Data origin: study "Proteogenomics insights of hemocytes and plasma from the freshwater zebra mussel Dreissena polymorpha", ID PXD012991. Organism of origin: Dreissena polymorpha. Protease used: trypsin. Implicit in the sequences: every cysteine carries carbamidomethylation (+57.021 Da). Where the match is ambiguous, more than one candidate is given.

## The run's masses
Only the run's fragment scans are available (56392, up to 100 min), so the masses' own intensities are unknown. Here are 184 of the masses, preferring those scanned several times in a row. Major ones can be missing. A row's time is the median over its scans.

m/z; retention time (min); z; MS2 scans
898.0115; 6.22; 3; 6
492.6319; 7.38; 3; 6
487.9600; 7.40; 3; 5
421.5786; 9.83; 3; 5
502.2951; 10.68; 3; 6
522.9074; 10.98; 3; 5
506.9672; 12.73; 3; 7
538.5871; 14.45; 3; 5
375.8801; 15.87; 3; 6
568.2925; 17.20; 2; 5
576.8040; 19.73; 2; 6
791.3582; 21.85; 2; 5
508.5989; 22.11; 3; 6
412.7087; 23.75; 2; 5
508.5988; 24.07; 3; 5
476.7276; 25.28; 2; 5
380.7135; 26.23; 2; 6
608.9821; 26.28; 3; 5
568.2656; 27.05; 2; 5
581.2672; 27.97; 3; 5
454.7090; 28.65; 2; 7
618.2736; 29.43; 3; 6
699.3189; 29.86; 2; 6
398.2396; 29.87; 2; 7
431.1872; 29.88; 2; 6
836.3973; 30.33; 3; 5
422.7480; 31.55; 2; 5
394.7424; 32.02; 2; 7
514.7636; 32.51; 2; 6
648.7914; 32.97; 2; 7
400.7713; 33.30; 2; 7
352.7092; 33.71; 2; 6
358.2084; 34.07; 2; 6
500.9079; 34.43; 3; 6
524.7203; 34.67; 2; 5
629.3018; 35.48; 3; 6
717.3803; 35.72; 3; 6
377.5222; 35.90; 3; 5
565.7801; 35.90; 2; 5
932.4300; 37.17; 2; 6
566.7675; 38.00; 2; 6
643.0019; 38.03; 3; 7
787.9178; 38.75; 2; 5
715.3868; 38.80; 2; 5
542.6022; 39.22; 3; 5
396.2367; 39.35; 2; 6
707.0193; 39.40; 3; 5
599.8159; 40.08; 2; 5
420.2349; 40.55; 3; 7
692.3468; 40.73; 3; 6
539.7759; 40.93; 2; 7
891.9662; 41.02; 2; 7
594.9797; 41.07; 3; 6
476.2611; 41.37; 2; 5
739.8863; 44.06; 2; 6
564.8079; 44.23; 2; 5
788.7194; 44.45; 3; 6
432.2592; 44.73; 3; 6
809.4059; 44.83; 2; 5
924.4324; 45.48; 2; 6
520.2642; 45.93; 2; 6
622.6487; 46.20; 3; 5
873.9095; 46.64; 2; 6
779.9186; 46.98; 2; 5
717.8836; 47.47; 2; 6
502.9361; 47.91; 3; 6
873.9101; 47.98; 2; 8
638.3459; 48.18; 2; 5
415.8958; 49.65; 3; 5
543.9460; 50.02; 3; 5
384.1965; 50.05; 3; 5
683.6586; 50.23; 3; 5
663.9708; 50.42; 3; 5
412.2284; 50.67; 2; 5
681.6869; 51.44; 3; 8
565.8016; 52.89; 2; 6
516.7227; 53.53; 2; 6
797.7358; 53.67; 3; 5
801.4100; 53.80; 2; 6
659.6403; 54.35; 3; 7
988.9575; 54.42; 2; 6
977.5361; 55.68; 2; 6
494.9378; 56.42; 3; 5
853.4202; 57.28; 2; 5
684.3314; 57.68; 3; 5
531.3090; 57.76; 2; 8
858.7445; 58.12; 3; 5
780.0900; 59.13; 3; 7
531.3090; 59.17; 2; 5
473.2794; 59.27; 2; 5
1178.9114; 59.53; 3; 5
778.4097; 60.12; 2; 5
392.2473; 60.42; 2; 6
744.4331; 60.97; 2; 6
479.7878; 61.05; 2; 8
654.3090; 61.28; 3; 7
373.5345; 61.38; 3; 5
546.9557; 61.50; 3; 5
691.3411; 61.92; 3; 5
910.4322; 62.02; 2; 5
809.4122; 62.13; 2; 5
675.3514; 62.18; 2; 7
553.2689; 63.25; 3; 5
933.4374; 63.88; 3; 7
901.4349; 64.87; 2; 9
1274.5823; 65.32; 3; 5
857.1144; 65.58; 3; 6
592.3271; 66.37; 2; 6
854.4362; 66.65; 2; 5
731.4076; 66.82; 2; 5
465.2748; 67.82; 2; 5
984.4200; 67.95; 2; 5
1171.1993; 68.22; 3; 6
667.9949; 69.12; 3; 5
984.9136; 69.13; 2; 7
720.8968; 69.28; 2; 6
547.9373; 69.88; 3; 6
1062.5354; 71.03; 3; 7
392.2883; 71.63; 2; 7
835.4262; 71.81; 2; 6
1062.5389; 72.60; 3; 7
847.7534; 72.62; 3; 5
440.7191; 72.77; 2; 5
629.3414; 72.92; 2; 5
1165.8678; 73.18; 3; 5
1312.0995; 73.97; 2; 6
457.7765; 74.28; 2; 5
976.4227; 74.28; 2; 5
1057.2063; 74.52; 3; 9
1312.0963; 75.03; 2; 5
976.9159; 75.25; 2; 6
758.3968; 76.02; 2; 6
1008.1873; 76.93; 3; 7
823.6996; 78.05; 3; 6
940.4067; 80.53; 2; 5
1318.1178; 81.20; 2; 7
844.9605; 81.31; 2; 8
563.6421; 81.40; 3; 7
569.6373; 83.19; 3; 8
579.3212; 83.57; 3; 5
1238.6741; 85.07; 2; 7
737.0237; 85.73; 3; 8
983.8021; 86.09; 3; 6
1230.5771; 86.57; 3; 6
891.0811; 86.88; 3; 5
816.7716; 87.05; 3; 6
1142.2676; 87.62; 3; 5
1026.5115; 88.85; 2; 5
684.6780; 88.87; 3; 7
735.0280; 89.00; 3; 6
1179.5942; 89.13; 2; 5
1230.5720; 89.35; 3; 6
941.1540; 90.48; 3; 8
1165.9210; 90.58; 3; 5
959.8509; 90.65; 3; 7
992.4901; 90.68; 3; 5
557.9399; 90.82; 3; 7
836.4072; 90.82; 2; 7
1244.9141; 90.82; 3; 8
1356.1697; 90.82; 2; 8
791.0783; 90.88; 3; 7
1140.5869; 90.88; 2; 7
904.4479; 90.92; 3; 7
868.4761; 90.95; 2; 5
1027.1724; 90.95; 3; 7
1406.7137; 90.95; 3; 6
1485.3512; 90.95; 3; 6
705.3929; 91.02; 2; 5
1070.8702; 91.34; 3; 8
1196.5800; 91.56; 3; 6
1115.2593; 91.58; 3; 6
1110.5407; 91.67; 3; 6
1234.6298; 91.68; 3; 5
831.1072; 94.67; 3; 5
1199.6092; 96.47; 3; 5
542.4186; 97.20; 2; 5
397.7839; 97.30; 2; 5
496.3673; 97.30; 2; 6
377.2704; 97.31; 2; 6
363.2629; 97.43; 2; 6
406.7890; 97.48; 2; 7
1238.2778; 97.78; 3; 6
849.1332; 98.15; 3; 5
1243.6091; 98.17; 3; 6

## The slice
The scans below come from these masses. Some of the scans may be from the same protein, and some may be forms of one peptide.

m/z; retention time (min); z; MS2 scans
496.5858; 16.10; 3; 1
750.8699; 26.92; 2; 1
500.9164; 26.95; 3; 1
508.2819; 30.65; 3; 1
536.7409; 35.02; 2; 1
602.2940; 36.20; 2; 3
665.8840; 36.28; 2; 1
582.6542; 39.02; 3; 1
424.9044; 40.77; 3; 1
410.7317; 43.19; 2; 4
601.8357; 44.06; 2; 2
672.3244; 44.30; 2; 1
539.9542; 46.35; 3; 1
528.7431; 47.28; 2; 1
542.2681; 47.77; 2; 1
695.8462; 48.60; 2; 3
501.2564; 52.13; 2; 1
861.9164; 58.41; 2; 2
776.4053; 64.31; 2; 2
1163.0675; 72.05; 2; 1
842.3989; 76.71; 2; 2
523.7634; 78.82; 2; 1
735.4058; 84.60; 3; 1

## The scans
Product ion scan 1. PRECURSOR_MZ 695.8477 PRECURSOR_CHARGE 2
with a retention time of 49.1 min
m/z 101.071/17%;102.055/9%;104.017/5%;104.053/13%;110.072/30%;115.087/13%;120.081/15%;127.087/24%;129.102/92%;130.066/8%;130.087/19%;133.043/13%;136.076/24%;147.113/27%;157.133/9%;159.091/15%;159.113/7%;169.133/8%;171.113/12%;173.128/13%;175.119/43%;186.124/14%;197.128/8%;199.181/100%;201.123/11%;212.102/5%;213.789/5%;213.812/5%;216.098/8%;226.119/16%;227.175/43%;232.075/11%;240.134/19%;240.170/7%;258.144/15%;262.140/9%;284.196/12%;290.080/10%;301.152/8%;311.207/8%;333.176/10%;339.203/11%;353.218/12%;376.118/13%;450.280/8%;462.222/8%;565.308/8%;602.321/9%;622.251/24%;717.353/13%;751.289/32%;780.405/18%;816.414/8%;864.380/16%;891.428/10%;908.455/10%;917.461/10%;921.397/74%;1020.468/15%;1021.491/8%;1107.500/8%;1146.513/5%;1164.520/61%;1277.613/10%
Assignments:
102.06: Imm-E
129.10: y1-H2O+
130.09: y1-NH3+
133.04: Imm-C(cam)
147.11: y1+
171.11: int LG
199.18: a2+
227.18: b2+
240.13: int LGS-H2O
258.14: int LGS
262.14: y2+
284.20: b3+
290.08: int EC
301.15: int GSVG
333.18: y3+
353.22: b4-H2O+
462.22: y4+
622.25: y5+
751.29: y6+
864.38: y7+
921.40: y8+
1020.47: y9+
1107.50: y10+
1146.51: y11-H2O+
1164.52: y11+
1277.61: y12+
Likeliest peptide: ILGSVGIECEADK (99%)
Protein: Large ribosomal subunit protein P2 (DPMN_033989, A0A9D4M6P6)

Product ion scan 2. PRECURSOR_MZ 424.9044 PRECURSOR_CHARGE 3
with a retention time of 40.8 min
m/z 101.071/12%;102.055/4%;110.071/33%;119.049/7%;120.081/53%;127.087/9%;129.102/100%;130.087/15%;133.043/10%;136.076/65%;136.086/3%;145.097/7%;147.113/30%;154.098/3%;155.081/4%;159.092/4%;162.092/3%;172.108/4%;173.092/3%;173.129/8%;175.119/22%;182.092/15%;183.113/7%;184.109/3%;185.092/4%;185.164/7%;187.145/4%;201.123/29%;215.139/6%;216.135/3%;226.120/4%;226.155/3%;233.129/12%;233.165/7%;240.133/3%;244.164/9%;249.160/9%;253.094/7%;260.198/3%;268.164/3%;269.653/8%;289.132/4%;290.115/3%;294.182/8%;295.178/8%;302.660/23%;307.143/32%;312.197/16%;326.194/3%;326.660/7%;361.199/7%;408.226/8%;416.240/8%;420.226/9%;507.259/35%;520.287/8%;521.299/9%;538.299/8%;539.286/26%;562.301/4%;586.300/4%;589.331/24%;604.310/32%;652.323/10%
Assignments:
101.07: a1+
129.10: y1-H2O+
130.09: y1-NH3+
133.04: Imm-C(cam)
147.11: y1+
172.11: a2+
182.09: b2-H2O+
269.65: b5-H2O++
289.13: y2-H2O+
290.12: y2-NH3+
295.18: b3-H2O+
302.66: y5++
307.14: y2+
326.19: b6-H2O++
420.23: y3+
507.26: y4+
538.30: b5-H2O+
539.29: b5-NH3+
586.30: y5-H2O+
604.31: y5+
Likeliest peptide: QAIKDLPSLCK (98%)
Protein: Apoptosis inhibitor 5 (DPMN_007104, A0A9D4RW05)

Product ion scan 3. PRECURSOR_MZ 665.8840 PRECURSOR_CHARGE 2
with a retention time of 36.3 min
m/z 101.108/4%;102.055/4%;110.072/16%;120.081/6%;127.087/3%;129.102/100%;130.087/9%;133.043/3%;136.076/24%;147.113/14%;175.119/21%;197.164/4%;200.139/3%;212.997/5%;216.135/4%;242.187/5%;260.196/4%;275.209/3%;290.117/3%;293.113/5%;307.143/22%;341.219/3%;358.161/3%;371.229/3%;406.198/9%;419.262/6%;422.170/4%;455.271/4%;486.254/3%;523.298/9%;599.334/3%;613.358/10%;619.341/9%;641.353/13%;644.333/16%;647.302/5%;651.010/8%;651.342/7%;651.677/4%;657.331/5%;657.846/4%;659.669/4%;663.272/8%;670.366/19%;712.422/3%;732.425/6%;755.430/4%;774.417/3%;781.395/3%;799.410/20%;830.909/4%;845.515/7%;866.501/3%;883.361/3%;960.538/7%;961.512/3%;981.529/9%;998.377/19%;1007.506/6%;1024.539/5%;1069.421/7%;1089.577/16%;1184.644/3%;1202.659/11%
Assignments:
101.11: a1+
102.06: Imm-E
129.10: y1-H2O+
130.09: y1-NH3+
147.11: y1+
242.19: b2+
275.21: y2+
371.23: b3+
419.26: y4+
486.25: b4+
599.33: b5+
619.34: y6+
712.42: b6+
732.43: y7+
845.52: y8+
960.54: y9+
1089.58: y10+
1184.64: b11+
1202.66: y11+
Likeliest peptide: KLEDLIAEGSKK (99%)
Protein: Large ribosomal subunit protein P2 (DPMN_033989, A0A9D4M6P6)

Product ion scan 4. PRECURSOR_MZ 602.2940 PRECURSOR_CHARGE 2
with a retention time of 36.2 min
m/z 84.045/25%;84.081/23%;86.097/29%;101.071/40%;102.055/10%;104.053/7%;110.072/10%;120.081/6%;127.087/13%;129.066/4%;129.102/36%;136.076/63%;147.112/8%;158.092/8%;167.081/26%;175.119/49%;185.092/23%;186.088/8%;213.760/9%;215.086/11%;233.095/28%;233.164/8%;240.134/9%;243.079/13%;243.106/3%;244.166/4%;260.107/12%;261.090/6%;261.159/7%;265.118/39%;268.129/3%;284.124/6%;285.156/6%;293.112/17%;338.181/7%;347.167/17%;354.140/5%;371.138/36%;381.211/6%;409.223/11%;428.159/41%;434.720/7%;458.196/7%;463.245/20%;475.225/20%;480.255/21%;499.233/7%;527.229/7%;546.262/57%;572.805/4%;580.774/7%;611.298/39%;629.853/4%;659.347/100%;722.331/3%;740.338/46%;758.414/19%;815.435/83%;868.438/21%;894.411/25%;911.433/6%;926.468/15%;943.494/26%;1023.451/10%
Assignments:
84.05: Imm-E-H2O
86.10: Imm-L/I
101.07: Imm-Q
102.06: a1+
104.05: Imm-M
158.09: y1-NH3+
175.12: y1+
186.09: int QG
233.10: a2+
243.08: b2-H2O+
260.11: int MQ
261.09: b2+
265.12: y5-NH3++
285.16: int QGV
371.14: b3-H2O+
428.16: b4-H2O+
458.20: y4-NH3+
463.25: y9-H2O++
475.23: y4+
527.23: b5-H2O+
546.26: y5+
659.35: y6+
758.41: y7+
815.44: y8+
926.47: y9-NH3+
943.49: y9+
Likeliest peptide: EMQGVLAEGNR (99%)
Protein: Uncharacterized protein (DPMN_187128, A0A9D4DMR7)

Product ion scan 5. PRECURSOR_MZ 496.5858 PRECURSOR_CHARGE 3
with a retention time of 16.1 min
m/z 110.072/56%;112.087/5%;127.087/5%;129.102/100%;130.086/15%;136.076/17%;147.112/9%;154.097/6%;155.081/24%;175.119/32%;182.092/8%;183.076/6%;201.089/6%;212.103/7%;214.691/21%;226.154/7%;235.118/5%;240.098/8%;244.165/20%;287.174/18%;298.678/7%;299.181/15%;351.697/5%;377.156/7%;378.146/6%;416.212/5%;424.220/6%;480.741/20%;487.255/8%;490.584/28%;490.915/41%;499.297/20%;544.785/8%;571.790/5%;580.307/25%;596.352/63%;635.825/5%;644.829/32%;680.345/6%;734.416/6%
Assignments:
112.09: Imm-R-NH3
175.12: y1+
182.09: b2-H2O+
183.08: b2-NH3+
287.17: y4++
351.70: y5++
416.21: y6++
480.74: y7++
490.58: precursor-H2O+++
490.92: precursor-NH3+++
544.79: y8++
571.79: y9-NH3++
580.31: y9++
635.83: y10-H2O++
644.83: y10++
680.35: y11++
Likeliest peptide: QAEAKEEEERLR (99%)
Protein: Protein deacetylase HDAC6 (DPMN_004437, A0A9D4MQC0)

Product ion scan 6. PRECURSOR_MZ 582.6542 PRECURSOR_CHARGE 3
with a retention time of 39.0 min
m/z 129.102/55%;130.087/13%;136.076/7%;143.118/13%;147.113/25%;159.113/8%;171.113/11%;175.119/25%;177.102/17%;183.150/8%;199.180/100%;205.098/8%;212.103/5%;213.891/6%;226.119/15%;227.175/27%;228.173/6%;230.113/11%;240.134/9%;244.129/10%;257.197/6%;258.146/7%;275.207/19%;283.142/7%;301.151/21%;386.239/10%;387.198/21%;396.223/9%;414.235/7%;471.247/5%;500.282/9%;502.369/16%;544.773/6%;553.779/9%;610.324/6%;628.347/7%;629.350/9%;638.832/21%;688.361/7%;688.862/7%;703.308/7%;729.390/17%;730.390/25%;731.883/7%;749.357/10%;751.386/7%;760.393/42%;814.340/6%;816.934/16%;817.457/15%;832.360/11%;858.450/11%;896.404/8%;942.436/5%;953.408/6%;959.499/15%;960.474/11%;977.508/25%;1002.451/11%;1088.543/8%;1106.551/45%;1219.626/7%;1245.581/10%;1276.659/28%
Relative to scan 1, this peptide measures about 355.26 Da heavier. Shared peaks include scan 1's b2+ and y1+. Moved by the same mass: scan 1's y5+ to 977.51 (y8+ here), y6+ to 1106.55 (y9+ here), y7+ to 1219.63 (y10+ here), y8+ to 1276.66 (y11+ here).
Assignments:
129.10: y1-H2O+
130.09: y1-NH3+
143.12: int LG-CO
147.11: y1+
171.11: int LG
199.18: a2+
227.18: b2+
240.13: int LGS-H2O
244.13: int DK
257.20: y2-H2O+
258.15: int LGS
275.21: y2+
301.15: int GSVG
414.24: int ADKV
502.37: y4+
544.77: y9-H2O++
553.78: y9++
610.32: y10++
638.83: y11++
688.36: y12++
688.86: y12++ iso1
731.88: y13++
751.39: y14-H2O++
760.39: y14++
816.93: y15++
959.50: y8-H2O+
960.47: y8-NH3+
977.51: y8+
1088.54: y9-H2O+
1106.55: y9+
1219.63: y10+
1276.66: y11+
Likeliest peptide: ILGSVGIECEADKVKK (99%)
Protein: Large ribosomal subunit protein P2 (DPMN_033989, A0A9D4M6P6)

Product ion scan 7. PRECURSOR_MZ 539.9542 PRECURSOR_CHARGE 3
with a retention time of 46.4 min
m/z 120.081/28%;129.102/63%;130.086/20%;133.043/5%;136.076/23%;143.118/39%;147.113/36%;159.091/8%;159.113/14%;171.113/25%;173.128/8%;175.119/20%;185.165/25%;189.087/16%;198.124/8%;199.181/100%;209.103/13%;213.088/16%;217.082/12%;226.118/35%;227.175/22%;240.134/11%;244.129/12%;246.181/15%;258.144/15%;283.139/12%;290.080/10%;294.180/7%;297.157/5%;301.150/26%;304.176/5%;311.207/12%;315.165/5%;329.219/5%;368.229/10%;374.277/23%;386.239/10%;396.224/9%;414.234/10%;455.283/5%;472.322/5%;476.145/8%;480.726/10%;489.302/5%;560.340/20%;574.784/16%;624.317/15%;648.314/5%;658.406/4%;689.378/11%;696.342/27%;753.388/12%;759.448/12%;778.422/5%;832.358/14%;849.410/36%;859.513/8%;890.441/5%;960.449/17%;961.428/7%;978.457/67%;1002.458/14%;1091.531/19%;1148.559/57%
Relative to scan 6, the neutral mass is about 128.10 Da lighter. The peaks in common include that scan's b2+ and y1+. Moved by the same mass: that scan's y4+ to 374.28 (y3+ here), y8+ to 849.41 (y7+ here), y9+ to 978.46 (y8+ here), y10+ to 1091.53 (y9+ here), y11+ to 1148.56 (y10+ here).
Assignments:
129.10: y1-H2O+
130.09: y1-NH3+
133.04: Imm-C(cam)
143.12: int LG-CO
147.11: y1+
171.11: int LG
199.18: a2+
227.18: b2+
240.13: int LGS-H2O
244.13: int DK
246.18: y2+
258.14: int LGS
290.08: int EC
301.15: int GSVG
315.17: int ADK
374.28: y3+
414.23: int ADKV
476.15: int CEAD
480.73: y8-H2O++
489.30: y4+
560.34: y5+
574.78: y10++
624.32: y11++
689.38: y6+
696.34: y13++
849.41: y7+
960.45: y8-H2O+
961.43: y8-NH3+
978.46: y8+
1091.53: y9+
1148.56: y10+
Likeliest peptide: ILGSVGIECEADKVK (99%)
Protein: Large ribosomal subunit protein P2 (DPMN_033989, A0A9D4M6P6)

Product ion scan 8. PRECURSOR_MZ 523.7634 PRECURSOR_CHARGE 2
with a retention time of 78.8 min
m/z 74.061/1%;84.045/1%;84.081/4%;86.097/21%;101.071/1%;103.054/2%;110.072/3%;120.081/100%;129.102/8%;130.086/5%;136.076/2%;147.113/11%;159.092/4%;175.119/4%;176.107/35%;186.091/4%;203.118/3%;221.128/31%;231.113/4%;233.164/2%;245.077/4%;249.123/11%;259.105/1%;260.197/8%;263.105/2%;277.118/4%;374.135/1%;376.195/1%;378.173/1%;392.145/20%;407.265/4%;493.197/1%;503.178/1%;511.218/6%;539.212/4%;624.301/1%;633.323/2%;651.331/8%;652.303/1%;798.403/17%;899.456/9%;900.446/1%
Assignments:
74.06: Imm-T
84.05: Imm-E-H2O
84.08: Imm-K-NH3
86.10: Imm-L/I
120.08: Imm-F
129.10: y1-H2O+
130.09: y1-NH3+
147.11: y1+
221.13: a2+
231.11: b2-H2O+
245.08: int ED
249.12: b2+
260.20: y2+
263.11: int DF
277.12: int FE
374.14: int FED-H2O
392.15: int FED
407.27: y3+
539.21: int FEDF
633.32: y5-H2O+
651.33: y5+
798.40: y6+
899.46: y7+
Likeliest peptide: FTFEDFIK (99%)
Protein: Uncharacterized protein (DPMN_061774, A0A9D4C7M1)

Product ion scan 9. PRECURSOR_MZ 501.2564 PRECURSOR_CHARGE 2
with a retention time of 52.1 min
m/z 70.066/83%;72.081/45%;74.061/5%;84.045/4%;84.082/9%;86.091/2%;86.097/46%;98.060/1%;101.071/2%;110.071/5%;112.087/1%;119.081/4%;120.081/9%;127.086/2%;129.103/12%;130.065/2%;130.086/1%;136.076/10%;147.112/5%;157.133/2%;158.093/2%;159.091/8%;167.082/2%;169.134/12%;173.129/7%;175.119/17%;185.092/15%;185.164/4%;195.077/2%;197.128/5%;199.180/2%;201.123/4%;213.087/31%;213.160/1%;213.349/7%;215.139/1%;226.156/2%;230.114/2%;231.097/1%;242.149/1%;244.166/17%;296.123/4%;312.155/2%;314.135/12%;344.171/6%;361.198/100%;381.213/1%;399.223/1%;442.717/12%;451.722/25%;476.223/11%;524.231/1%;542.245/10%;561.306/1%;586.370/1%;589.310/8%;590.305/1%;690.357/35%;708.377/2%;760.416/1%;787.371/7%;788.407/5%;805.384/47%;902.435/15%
Assignments:
70.07: Imm-P
72.08: Imm-V
74.06: Imm-T
84.05: Imm-E-H2O
112.09: Imm-R-NH3
158.09: y1-NH3+
169.13: a2+
175.12: y1+
185.09: int PD-CO
197.13: b2+
213.09: int PD
231.10: int TE
312.16: b3+
442.72: y7-H2O++
451.72: y7++
561.31: y4+
690.36: y5+
787.37: y6-H2O+
805.38: y6+
902.44: y7+
Likeliest peptide: VPDERTER (50%); alternatively something unlisted (50%)
Protein: Uncharacterized protein (DPMN_191701, A0A9D3Y227), if the peptide is right

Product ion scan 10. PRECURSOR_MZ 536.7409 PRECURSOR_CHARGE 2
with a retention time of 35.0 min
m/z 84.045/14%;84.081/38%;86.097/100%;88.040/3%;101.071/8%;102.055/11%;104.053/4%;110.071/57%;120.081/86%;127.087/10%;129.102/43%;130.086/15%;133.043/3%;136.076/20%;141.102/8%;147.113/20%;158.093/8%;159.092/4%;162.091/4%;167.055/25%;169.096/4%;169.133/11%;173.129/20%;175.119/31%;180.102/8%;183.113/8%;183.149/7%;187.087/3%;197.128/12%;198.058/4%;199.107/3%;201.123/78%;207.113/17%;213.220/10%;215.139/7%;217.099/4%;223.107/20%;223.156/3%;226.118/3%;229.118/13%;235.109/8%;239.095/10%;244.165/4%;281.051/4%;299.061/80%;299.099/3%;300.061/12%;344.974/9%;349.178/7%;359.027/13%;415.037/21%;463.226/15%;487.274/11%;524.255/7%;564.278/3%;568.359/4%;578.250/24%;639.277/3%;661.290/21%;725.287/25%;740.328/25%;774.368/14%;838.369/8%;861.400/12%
Assignments:
86.10: Imm-L/I
88.04: Imm-D
104.05: Imm-M
120.08: Imm-F
158.09: y1-NH3+
175.12: y1+
207.11: a2+
217.10: b2-H2O+
223.11: y4-H2O++
235.11: b2+
349.18: y3+
463.23: y4+
578.25: y5+
661.29: y6-CH4SO+
725.29: y6+
774.37: y7-CH4SO+
838.37: y7+
861.40: y8-CH4SO+
Likeliest peptide: FSLM[Oxidation]DNSSR (99%)
Protein: EF-hand domain-containing protein (DPMN_092318, A0A9D4R020)

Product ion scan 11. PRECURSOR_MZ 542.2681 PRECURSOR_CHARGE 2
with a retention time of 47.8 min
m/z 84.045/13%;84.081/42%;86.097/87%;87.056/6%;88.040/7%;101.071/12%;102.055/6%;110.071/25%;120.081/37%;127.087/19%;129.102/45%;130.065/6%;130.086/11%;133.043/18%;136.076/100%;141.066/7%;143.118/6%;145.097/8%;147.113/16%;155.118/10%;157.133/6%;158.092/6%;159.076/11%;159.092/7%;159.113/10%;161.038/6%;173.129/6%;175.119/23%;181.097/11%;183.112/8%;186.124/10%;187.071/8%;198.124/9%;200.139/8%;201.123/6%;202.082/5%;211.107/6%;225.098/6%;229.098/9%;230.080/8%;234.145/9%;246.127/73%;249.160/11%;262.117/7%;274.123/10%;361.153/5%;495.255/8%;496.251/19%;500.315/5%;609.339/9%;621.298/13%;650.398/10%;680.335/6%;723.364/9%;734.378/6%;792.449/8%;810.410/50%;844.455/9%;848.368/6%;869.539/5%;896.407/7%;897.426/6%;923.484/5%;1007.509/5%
Assignments:
86.10: Imm-L/I
87.06: Imm-N
120.08: Imm-F
133.04: a1+
158.09: y1-NH3+
175.12: y1+
246.13: a2+
274.12: b2+
361.15: b3+
496.25: y4+
609.34: y5+
810.41: y7+
923.48: y8+
Likeliest peptide: CLSNLSSFR (99%)
Protein: Bacterial surface antigen (D15) domain-containing protein (DPMN_100312, A0A9D4R916)

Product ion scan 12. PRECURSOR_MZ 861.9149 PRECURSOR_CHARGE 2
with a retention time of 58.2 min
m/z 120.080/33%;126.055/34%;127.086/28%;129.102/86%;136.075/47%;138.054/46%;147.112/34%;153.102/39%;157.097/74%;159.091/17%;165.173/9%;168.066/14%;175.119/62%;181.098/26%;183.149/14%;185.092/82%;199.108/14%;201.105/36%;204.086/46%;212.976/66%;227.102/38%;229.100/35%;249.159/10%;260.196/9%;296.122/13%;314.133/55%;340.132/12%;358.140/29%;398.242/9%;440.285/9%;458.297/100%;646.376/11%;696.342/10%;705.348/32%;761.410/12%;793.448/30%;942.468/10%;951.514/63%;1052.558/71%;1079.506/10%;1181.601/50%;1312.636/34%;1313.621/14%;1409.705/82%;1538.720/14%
Assignments:
120.08: Imm-F
129.10: y1-H2O+
147.11: y1+
157.10: a2+
181.10: int TP-H2O
185.09: b2+
199.11: int TP
201.11: int PM-CO
227.10: int PE
229.10: int PM
260.20: y2+
296.12: b3-H2O+
314.13: b3+
340.13: int EPM-H2O
358.14: int EPM
440.29: y4-H2O+
458.30: y4+
646.38: y6+
696.34: y13-H2O++
705.35: y13++
793.45: y7+
951.51: y9+
1052.56: y10+
1181.60: y11+
1312.64: y12+
1409.71: y13+
1538.72: y14+
Likeliest peptide: SPEPMETGTFSTPTLK (99%)
Protein: Uncharacterized protein (DPMN_015480, A0A9D4NB41)

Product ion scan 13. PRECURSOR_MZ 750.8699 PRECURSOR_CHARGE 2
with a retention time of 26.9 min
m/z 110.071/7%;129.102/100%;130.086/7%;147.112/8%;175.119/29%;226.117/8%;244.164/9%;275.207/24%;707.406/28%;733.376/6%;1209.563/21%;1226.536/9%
Assignments:
129.10: y1-H2O+
130.09: y1-NH3+
147.11: y1+
275.21: y2+
707.41: y6+
1209.56: y11+
1226.54: b11+
Likeliest peptide: KYDADNSGFLDKK (90%)
Protein: EF-hand domain-containing protein (DPMN_092318, A0A9D4R020)

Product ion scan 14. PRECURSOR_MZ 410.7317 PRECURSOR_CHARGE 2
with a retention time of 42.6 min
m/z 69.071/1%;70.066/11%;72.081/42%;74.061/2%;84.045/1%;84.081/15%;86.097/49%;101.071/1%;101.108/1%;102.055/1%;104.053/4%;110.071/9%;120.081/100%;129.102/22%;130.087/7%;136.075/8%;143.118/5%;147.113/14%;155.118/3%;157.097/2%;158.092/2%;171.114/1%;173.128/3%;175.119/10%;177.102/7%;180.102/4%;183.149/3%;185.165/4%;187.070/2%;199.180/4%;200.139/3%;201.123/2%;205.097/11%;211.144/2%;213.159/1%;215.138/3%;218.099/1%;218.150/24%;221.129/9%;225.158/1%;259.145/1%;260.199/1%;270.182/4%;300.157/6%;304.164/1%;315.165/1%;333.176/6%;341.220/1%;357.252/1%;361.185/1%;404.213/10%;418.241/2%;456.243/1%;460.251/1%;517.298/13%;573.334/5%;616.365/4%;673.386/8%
Assignments:
72.08: Imm-V
84.08: Imm-K-NH3
86.10: Imm-L/I
101.11: Imm-K
120.08: Imm-F
129.10: y1-H2O+
130.09: y1-NH3+
147.11: y1+
157.10: int GV
177.10: a2+
185.17: int VL-CO
187.07: int AD
200.14: y2-H2O+
201.12: y2-NH3+
205.10: b2+
213.16: int VL
218.15: y2+
270.18: int GVL
300.16: int LAD
304.16: b3+
315.17: y3-H2O+
333.18: y3+
341.22: int GVLA
404.21: y4+
517.30: y5+
616.37: y6+
673.39: y7+
Likeliest peptide: FGVLADAK (99%)
Protein: Apoptosis inhibitor 5 (DPMN_007104, A0A9D4RW05)

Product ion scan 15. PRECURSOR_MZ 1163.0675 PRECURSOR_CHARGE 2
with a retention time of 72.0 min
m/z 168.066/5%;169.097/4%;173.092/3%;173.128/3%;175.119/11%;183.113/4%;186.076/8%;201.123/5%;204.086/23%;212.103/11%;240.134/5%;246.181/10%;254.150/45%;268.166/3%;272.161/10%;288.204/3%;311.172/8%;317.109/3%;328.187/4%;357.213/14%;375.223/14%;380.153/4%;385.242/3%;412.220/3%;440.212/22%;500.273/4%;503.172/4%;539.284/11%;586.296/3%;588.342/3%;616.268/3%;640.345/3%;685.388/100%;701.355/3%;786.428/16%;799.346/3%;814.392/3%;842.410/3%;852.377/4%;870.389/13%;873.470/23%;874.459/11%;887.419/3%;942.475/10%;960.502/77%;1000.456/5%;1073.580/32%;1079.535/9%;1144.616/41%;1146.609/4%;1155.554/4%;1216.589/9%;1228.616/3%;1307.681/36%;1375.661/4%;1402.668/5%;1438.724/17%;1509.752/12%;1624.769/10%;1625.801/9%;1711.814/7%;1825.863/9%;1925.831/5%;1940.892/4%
Assignments:
173.09: b2+
173.13: int TV-CO
183.11: int TV-H2O
201.12: int TV
212.10: int PN
246.18: y2+
254.15: b3-H2O+
272.16: b3+
311.17: int PNV
317.11: int DNS
328.19: int VLD
357.21: y3-H2O+
375.22: y3+
385.24: b4+
412.22: int TPNV
440.21: int PNVE
500.27: b5+
539.28: int PNVEV
588.34: y5+
685.39: y6+
701.36: b7+
786.43: y7+
799.35: b8-NH3+
870.39: b9-NH3+
873.47: y8+
887.42: b9+
942.48: y9-H2O+
960.50: y9+
1000.46: b10-H2O+
1073.58: y10+
1144.62: y11+
1307.68: y12+
1438.72: y13+
1509.75: y14+
1624.77: y15+
1711.81: y16+
1825.86: y17+
1940.89: y18+
Likeliest peptide: ATVLDNSDAMYAISSTPNVEVK (99%)
Protein: Uncharacterized protein (DPMN_015480, A0A9D4NB41)

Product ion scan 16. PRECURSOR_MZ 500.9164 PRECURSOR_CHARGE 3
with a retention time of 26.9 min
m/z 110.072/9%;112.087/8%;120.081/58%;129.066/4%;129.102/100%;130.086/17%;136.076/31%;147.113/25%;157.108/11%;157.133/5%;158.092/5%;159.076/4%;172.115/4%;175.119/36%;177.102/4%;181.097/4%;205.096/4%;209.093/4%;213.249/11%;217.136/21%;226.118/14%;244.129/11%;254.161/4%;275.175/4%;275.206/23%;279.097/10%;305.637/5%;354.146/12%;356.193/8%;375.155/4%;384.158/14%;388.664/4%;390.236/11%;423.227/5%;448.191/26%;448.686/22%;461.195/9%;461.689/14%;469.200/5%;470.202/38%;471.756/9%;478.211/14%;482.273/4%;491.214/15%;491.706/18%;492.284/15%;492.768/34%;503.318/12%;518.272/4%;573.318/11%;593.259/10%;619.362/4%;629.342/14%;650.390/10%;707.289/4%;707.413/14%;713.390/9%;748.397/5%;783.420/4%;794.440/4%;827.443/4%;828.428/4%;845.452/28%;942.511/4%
The same neutral mass as scan 13, in a different charge state and at about the same time. Recurring here: scan 13's y1+, y2+ and y6+.
Assignments:
120.08: Imm-F
129.10: y1-H2O+
130.09: y1-NH3+
136.08: Imm-Y
147.11: y1+
275.21: y2+
388.66: b7-H2O++
390.24: y3+
461.20: b4-NH3+
503.32: y4+
593.26: b5+
650.39: y5+
707.29: b6+
707.41: y6+
794.44: y7+
Likeliest peptide: KYDADNSGFLDKK (98%)
Protein: EF-hand domain-containing protein (DPMN_092318, A0A9D4R020)
Likely interfering peptide: RPEVFPTR (2+), giving y1+ 175.12, b2+ 254.16, b4+ 482.27, b5+ 629.34, y6+ 748.40, b7+ 827.44, y7+ 845.45

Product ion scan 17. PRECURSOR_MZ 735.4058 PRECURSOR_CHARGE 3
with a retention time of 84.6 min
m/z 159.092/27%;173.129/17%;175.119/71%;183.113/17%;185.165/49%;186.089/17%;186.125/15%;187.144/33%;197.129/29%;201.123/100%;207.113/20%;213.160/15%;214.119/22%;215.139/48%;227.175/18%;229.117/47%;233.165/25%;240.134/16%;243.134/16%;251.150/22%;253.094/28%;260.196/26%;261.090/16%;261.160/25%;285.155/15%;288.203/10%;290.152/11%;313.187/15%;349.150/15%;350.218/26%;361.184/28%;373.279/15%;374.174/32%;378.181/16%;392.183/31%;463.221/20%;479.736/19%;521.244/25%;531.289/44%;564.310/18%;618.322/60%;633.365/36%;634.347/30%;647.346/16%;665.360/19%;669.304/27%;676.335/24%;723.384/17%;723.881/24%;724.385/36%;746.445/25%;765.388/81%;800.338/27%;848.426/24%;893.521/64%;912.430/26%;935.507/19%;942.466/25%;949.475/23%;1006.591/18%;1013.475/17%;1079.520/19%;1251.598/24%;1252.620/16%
Assignments:
185.17: a2+
187.14: y3++
213.16: b2+
260.20: y2+
350.22: b3+
373.28: y3+
374.17: int IME
521.24: int FIME
564.31: b5+
633.37: y5+
647.35: b6-H2O+
665.36: b6+
746.45: y6+
893.52: y7+
1006.59: y8+
Likeliest peptide: VLHDVTKEEFIFIMEILK (99%)
Protein: Apoptosis inhibitor 5 (DPMN_007104, A0A9D4RW05)

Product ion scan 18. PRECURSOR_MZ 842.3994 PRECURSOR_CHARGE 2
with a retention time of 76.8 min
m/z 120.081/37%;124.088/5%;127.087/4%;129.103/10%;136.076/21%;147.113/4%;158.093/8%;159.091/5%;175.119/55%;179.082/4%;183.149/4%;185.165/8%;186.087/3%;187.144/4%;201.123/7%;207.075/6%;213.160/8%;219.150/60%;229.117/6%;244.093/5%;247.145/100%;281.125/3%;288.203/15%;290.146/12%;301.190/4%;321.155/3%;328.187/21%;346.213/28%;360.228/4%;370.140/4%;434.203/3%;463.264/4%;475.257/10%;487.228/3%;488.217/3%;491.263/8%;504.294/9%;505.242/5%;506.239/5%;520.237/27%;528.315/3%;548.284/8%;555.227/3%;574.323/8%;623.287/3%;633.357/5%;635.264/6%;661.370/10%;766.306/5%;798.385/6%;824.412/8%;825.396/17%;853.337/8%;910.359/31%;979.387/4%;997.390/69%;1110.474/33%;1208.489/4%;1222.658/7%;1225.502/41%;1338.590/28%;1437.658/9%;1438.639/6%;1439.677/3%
Assignments: no assignments
Likeliest peptide: no peptide assigned

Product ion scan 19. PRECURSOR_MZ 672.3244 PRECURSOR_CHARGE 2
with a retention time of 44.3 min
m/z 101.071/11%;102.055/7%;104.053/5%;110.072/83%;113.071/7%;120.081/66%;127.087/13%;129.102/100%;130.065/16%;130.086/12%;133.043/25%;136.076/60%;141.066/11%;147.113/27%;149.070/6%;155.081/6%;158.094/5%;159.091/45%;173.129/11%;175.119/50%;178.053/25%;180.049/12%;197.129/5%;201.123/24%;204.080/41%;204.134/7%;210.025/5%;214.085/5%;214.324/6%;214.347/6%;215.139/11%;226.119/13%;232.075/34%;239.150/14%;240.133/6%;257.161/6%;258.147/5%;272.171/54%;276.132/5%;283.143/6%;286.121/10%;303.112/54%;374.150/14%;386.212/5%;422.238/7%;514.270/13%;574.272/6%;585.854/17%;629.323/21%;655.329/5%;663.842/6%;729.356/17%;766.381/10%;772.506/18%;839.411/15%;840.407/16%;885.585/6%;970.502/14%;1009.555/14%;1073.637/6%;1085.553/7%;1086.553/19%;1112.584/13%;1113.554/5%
Assignments:
101.07: Imm-Q
120.08: Imm-F
129.10: y1-H2O+
130.09: y1-NH3+
133.04: a1+
136.08: Imm-Y
147.11: y1+
204.08: a2+
232.08: b2+
257.16: y2-H2O+
258.15: y2-NH3+
303.11: b3+
374.15: b4+
422.24: y3+
729.36: y6+
839.41: y7-H2O+
970.50: y8+
1112.58: y10+
Likeliest peptide: CAAALQSGYFQK (99%)
Protein: Acetyl-CoA acetyltransferase (DPMN_042379, A0A9D4HYQ9)

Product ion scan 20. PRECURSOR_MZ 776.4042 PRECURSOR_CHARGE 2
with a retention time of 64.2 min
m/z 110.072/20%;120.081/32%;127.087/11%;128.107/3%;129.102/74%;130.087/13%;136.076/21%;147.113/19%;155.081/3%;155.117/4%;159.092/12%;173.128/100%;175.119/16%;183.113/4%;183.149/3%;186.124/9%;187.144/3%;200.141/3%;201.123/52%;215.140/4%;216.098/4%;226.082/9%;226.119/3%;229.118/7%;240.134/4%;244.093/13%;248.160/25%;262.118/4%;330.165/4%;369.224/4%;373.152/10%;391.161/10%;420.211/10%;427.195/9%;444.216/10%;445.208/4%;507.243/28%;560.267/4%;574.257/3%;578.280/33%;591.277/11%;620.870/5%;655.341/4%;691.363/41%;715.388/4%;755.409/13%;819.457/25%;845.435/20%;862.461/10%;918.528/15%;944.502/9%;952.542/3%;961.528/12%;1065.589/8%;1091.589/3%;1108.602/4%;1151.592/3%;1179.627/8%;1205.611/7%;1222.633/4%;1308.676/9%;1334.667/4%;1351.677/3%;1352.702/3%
Assignments:
120.08: Imm-F
129.10: y1-H2O+
130.09: y1-NH3+
147.11: y1+
173.13: a2+
183.11: b2-H2O+
201.12: b2+
216.10: int ASG
226.08: int EN-H2O
229.12: int VE
244.09: int EN
248.16: y2+
262.12: int NF
330.17: b3+
373.15: int ENF-H2O
391.16: int ENF
420.21: y4+
444.22: b4+
507.24: y5+
560.27: y6-H2O+
574.26: b5-NH3+
578.28: y6+
591.28: b5+
691.36: y7+
845.44: y8-NH3+
862.46: y8+
944.50: y9-NH3+
961.53: y9+
1091.59: y10-NH3+
1108.60: y10+
1205.61: y11-NH3+
1222.63: y11+
1334.67: y12-NH3+
1351.68: y12+
Likeliest peptide: TVENFVK[Carbamyl]LASGDTK (90%)
Protein: Peptidyl-prolyl cis-trans isomerase (DPMN_174275, A0A9D4E4F8)

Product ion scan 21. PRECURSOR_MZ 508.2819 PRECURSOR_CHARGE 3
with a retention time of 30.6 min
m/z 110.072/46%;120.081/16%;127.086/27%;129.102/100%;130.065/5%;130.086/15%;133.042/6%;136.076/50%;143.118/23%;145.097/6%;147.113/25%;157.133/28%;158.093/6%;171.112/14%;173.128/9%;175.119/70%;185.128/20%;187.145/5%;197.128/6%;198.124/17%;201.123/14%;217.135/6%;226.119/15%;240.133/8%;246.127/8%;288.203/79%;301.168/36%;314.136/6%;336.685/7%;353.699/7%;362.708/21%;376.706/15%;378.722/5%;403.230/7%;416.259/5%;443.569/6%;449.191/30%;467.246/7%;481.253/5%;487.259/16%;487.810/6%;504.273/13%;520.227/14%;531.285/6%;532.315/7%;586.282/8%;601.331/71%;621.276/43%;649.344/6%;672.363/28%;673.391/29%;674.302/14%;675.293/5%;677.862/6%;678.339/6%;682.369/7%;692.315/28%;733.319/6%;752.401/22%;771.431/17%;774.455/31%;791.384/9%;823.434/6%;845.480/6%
Assignments:
110.07: Imm-H
158.09: y1-NH3+
175.12: y1+
288.20: y2+
301.17: y5++
314.14: int PTD
336.69: y6++
376.71: b7++
403.23: y3+
481.25: b4+
487.26: y4-NH3+
504.27: y4+
601.33: y5+
672.36: y6+
752.40: b7+
771.43: y7+
Likeliest peptide: HKQSSLAVAPTDLR (98%)
Protein: Connector enhancer of kinase suppressor of ras 2 (DPMN_046561, A0A9D4I2B7)

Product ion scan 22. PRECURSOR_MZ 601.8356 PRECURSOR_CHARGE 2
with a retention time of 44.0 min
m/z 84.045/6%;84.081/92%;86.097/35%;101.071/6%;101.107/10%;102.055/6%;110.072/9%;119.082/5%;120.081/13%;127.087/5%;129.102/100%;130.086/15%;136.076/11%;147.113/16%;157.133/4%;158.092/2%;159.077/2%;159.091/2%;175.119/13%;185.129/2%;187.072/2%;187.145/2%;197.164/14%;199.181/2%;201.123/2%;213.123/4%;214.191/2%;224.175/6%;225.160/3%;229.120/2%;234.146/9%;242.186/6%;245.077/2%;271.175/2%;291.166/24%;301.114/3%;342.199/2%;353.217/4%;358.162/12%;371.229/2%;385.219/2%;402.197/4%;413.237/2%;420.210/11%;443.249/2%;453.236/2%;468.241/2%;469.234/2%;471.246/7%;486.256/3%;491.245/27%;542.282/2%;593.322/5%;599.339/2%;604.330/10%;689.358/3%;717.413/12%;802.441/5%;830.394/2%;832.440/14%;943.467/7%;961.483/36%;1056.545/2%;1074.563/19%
Relative to scan 3, the neutral mass is about 128.10 Da lighter. The peaks in common include that scan's b2+, b3+, b4+, b5+ and y1+. Moved by the same mass: that scan's y4+ to 291.17 (y3+ here), y6+ to 491.25 (y5+ here), y7+ to 604.33 (y6+ here), y8+ to 717.41 (y7+ here), y9+ to 832.44 (y8+ here).
Assignments:
84.05: Imm-E-H2O
84.08: Imm-K-NH3
86.10: Imm-L/I
101.11: a1+
102.06: Imm-E
129.10: y1-H2O+
130.09: y1-NH3+
147.11: y1+
157.13: int IA-CO
159.08: int EG-CO
185.13: int IA
187.07: int EG
201.12: int DL-CO
214.19: a2+
224.18: b2-H2O+
225.16: b2-NH3+
229.12: int DL
234.15: y2+
242.19: b2+
245.08: int ED
291.17: y3+
342.20: int DLI
353.22: b3-H2O+
358.16: int LED
371.23: b3+
402.20: y4-H2O+
413.24: int DLIA
420.21: y4+
468.24: b4-H2O+
469.23: b4-NH3+
471.25: int LEDL
486.26: b4+
491.25: y5+
593.32: precursor-NH3++
599.34: b5+
604.33: y6+
717.41: y7+
832.44: y8+
943.47: y9-H2O+
961.48: y9+
1074.56: y10+
Likeliest peptide: KLEDLIAEGSK (99%)
Protein: Large ribosomal subunit protein P2 (DPMN_033989, A0A9D4M6P6)

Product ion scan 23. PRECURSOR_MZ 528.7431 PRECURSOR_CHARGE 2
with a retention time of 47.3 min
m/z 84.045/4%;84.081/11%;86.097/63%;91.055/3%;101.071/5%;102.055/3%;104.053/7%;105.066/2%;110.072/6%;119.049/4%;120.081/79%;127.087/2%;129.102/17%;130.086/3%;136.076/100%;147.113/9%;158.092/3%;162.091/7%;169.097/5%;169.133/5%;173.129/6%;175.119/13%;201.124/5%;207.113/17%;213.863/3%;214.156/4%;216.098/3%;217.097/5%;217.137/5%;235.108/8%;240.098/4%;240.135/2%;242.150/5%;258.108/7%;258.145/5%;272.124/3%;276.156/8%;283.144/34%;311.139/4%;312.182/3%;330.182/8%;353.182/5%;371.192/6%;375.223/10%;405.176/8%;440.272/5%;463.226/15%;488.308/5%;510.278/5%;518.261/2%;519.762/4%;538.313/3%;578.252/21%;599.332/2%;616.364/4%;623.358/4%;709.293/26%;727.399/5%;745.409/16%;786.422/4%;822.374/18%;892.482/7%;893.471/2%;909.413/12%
Against scan 10, this peptide measures about 16.00 Da lighter. The peaks in common include that scan's b2+, y1+, y4+ and y5+. Shifted by that mass: that scan's y6+ to 709.29, y7+ to 822.37.
Assignments:
86.10: Imm-L/I
104.05: Imm-M
120.08: Imm-F
158.09: y1-NH3+
173.13: int SL-CO
175.12: y1+
201.12: int SL
207.11: a2+
217.10: b2-H2O+
235.11: b2+
330.18: b3-H2O+
463.23: y4+
578.25: y5+
709.29: y6+
822.37: y7+
909.41: y8+
Likeliest peptide: FSLMDNSSR (99%)
Protein: EF-hand domain-containing protein (DPMN_092318, A0A9D4R020)
Likely interfering peptide: YFEQIVEK (2+), giving y1+ 147.11, y2+ 276.16, b2+ 311.14, y3+ 375.22, y4+ 488.31, y5+ 616.36, y6+ 745.41, y7+ 892.48

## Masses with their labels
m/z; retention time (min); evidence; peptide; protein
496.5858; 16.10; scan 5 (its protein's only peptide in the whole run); QAEAKEEEERLR; Protein deacetylase HDAC6 (A0A9D4MQC0) (rests on one peptide)
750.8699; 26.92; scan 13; KYDADNSGFLDKK; EF-hand domain-containing protein (A0A9D4R020)
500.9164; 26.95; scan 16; KYDADNSGFLDKK; EF-hand domain-containing protein (A0A9D4R020)
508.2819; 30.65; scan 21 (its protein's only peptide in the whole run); HKQSSLAVAPTDLR; Connector enhancer of kinase suppressor of ras 2 (A0A9D4I2B7) (rests on one peptide)
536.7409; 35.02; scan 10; FSLM[Oxidation]DNSSR; EF-hand domain-containing protein (A0A9D4R020)
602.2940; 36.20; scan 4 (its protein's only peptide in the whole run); EMQGVLAEGNR; Uncharacterized protein (A0A9D4DMR7) (rests on one peptide)
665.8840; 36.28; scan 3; KLEDLIAEGSKK; Large ribosomal subunit protein P2 (A0A9D4M6P6)
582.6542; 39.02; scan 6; ILGSVGIECEADKVKK; Large ribosomal subunit protein P2 (A0A9D4M6P6)
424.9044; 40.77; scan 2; QAIKDLPSLCK; Apoptosis inhibitor 5 (A0A9D4RW05)
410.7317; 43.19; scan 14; FGVLADAK; Apoptosis inhibitor 5 (A0A9D4RW05)
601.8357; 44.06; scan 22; KLEDLIAEGSK; Large ribosomal subunit protein P2 (A0A9D4M6P6)
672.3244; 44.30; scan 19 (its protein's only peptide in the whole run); CAAALQSGYFQK; Acetyl-CoA acetyltransferase (A0A9D4HYQ9) (rests on one peptide)
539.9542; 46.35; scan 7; ILGSVGIECEADKVK; Large ribosomal subunit protein P2 (A0A9D4M6P6)
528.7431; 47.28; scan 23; FSLMDNSSR; EF-hand domain-containing protein (A0A9D4R020)
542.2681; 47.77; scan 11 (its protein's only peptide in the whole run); CLSNLSSFR; Bacterial surface antigen (D15) domain-containing protein (A0A9D4R916) (rests on one peptide)
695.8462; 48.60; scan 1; ILGSVGIECEADK; Large ribosomal subunit protein P2 (A0A9D4M6P6)
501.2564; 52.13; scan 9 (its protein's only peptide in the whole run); VPDERTER (uncertain); Uncharacterized protein (A0A9D3Y227), if the peptide is right (rests on one peptide)
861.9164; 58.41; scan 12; SPEPMETGTFSTPTLK; Uncharacterized protein (A0A9D4NB41)
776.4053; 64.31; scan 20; TVENFVK[Carbamyl]LASGDTK; Peptidyl-prolyl cis-trans isomerase (A0A9D4E4F8)
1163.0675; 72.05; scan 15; ATVLDNSDAMYAISSTPNVEVK; Uncharacterized protein (A0A9D4NB41)
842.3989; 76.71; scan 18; unlabelled; -
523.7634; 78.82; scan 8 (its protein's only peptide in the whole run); FTFEDFIK; Uncharacterized protein (A0A9D4C7M1) (rests on one peptide)
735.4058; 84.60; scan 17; VLHDVTKEEFIFIMEILK; Apoptosis inhibitor 5 (A0A9D4RW05)

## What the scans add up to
- Scans 1, 3, 6, 7 and 22: 5 peptides of Large ribosomal subunit protein P2 (DPMN_033989, A0A9D4M6P6). These scans cover residues 26-41 and 50-61 of its 118 residues.
- Scans 2, 14 and 17: 3 peptides of Apoptosis inhibitor 5 (DPMN_007104, A0A9D4RW05). These scans cover residues 11-18, 81-91 and 184-201 of its 298 residues.
- Scans 10, 13, 16 and 23: 2 peptides of EF-hand domain-containing protein (DPMN_092318, A0A9D4R020). These scans cover residues 21-33 and 80-88 of its 158 residues.
- Scans 12 and 15: 2 peptides of Uncharacterized protein (DPMN_015480, A0A9D4NB41). These scans cover residues 393-414 and 639-654 of its 904 residues.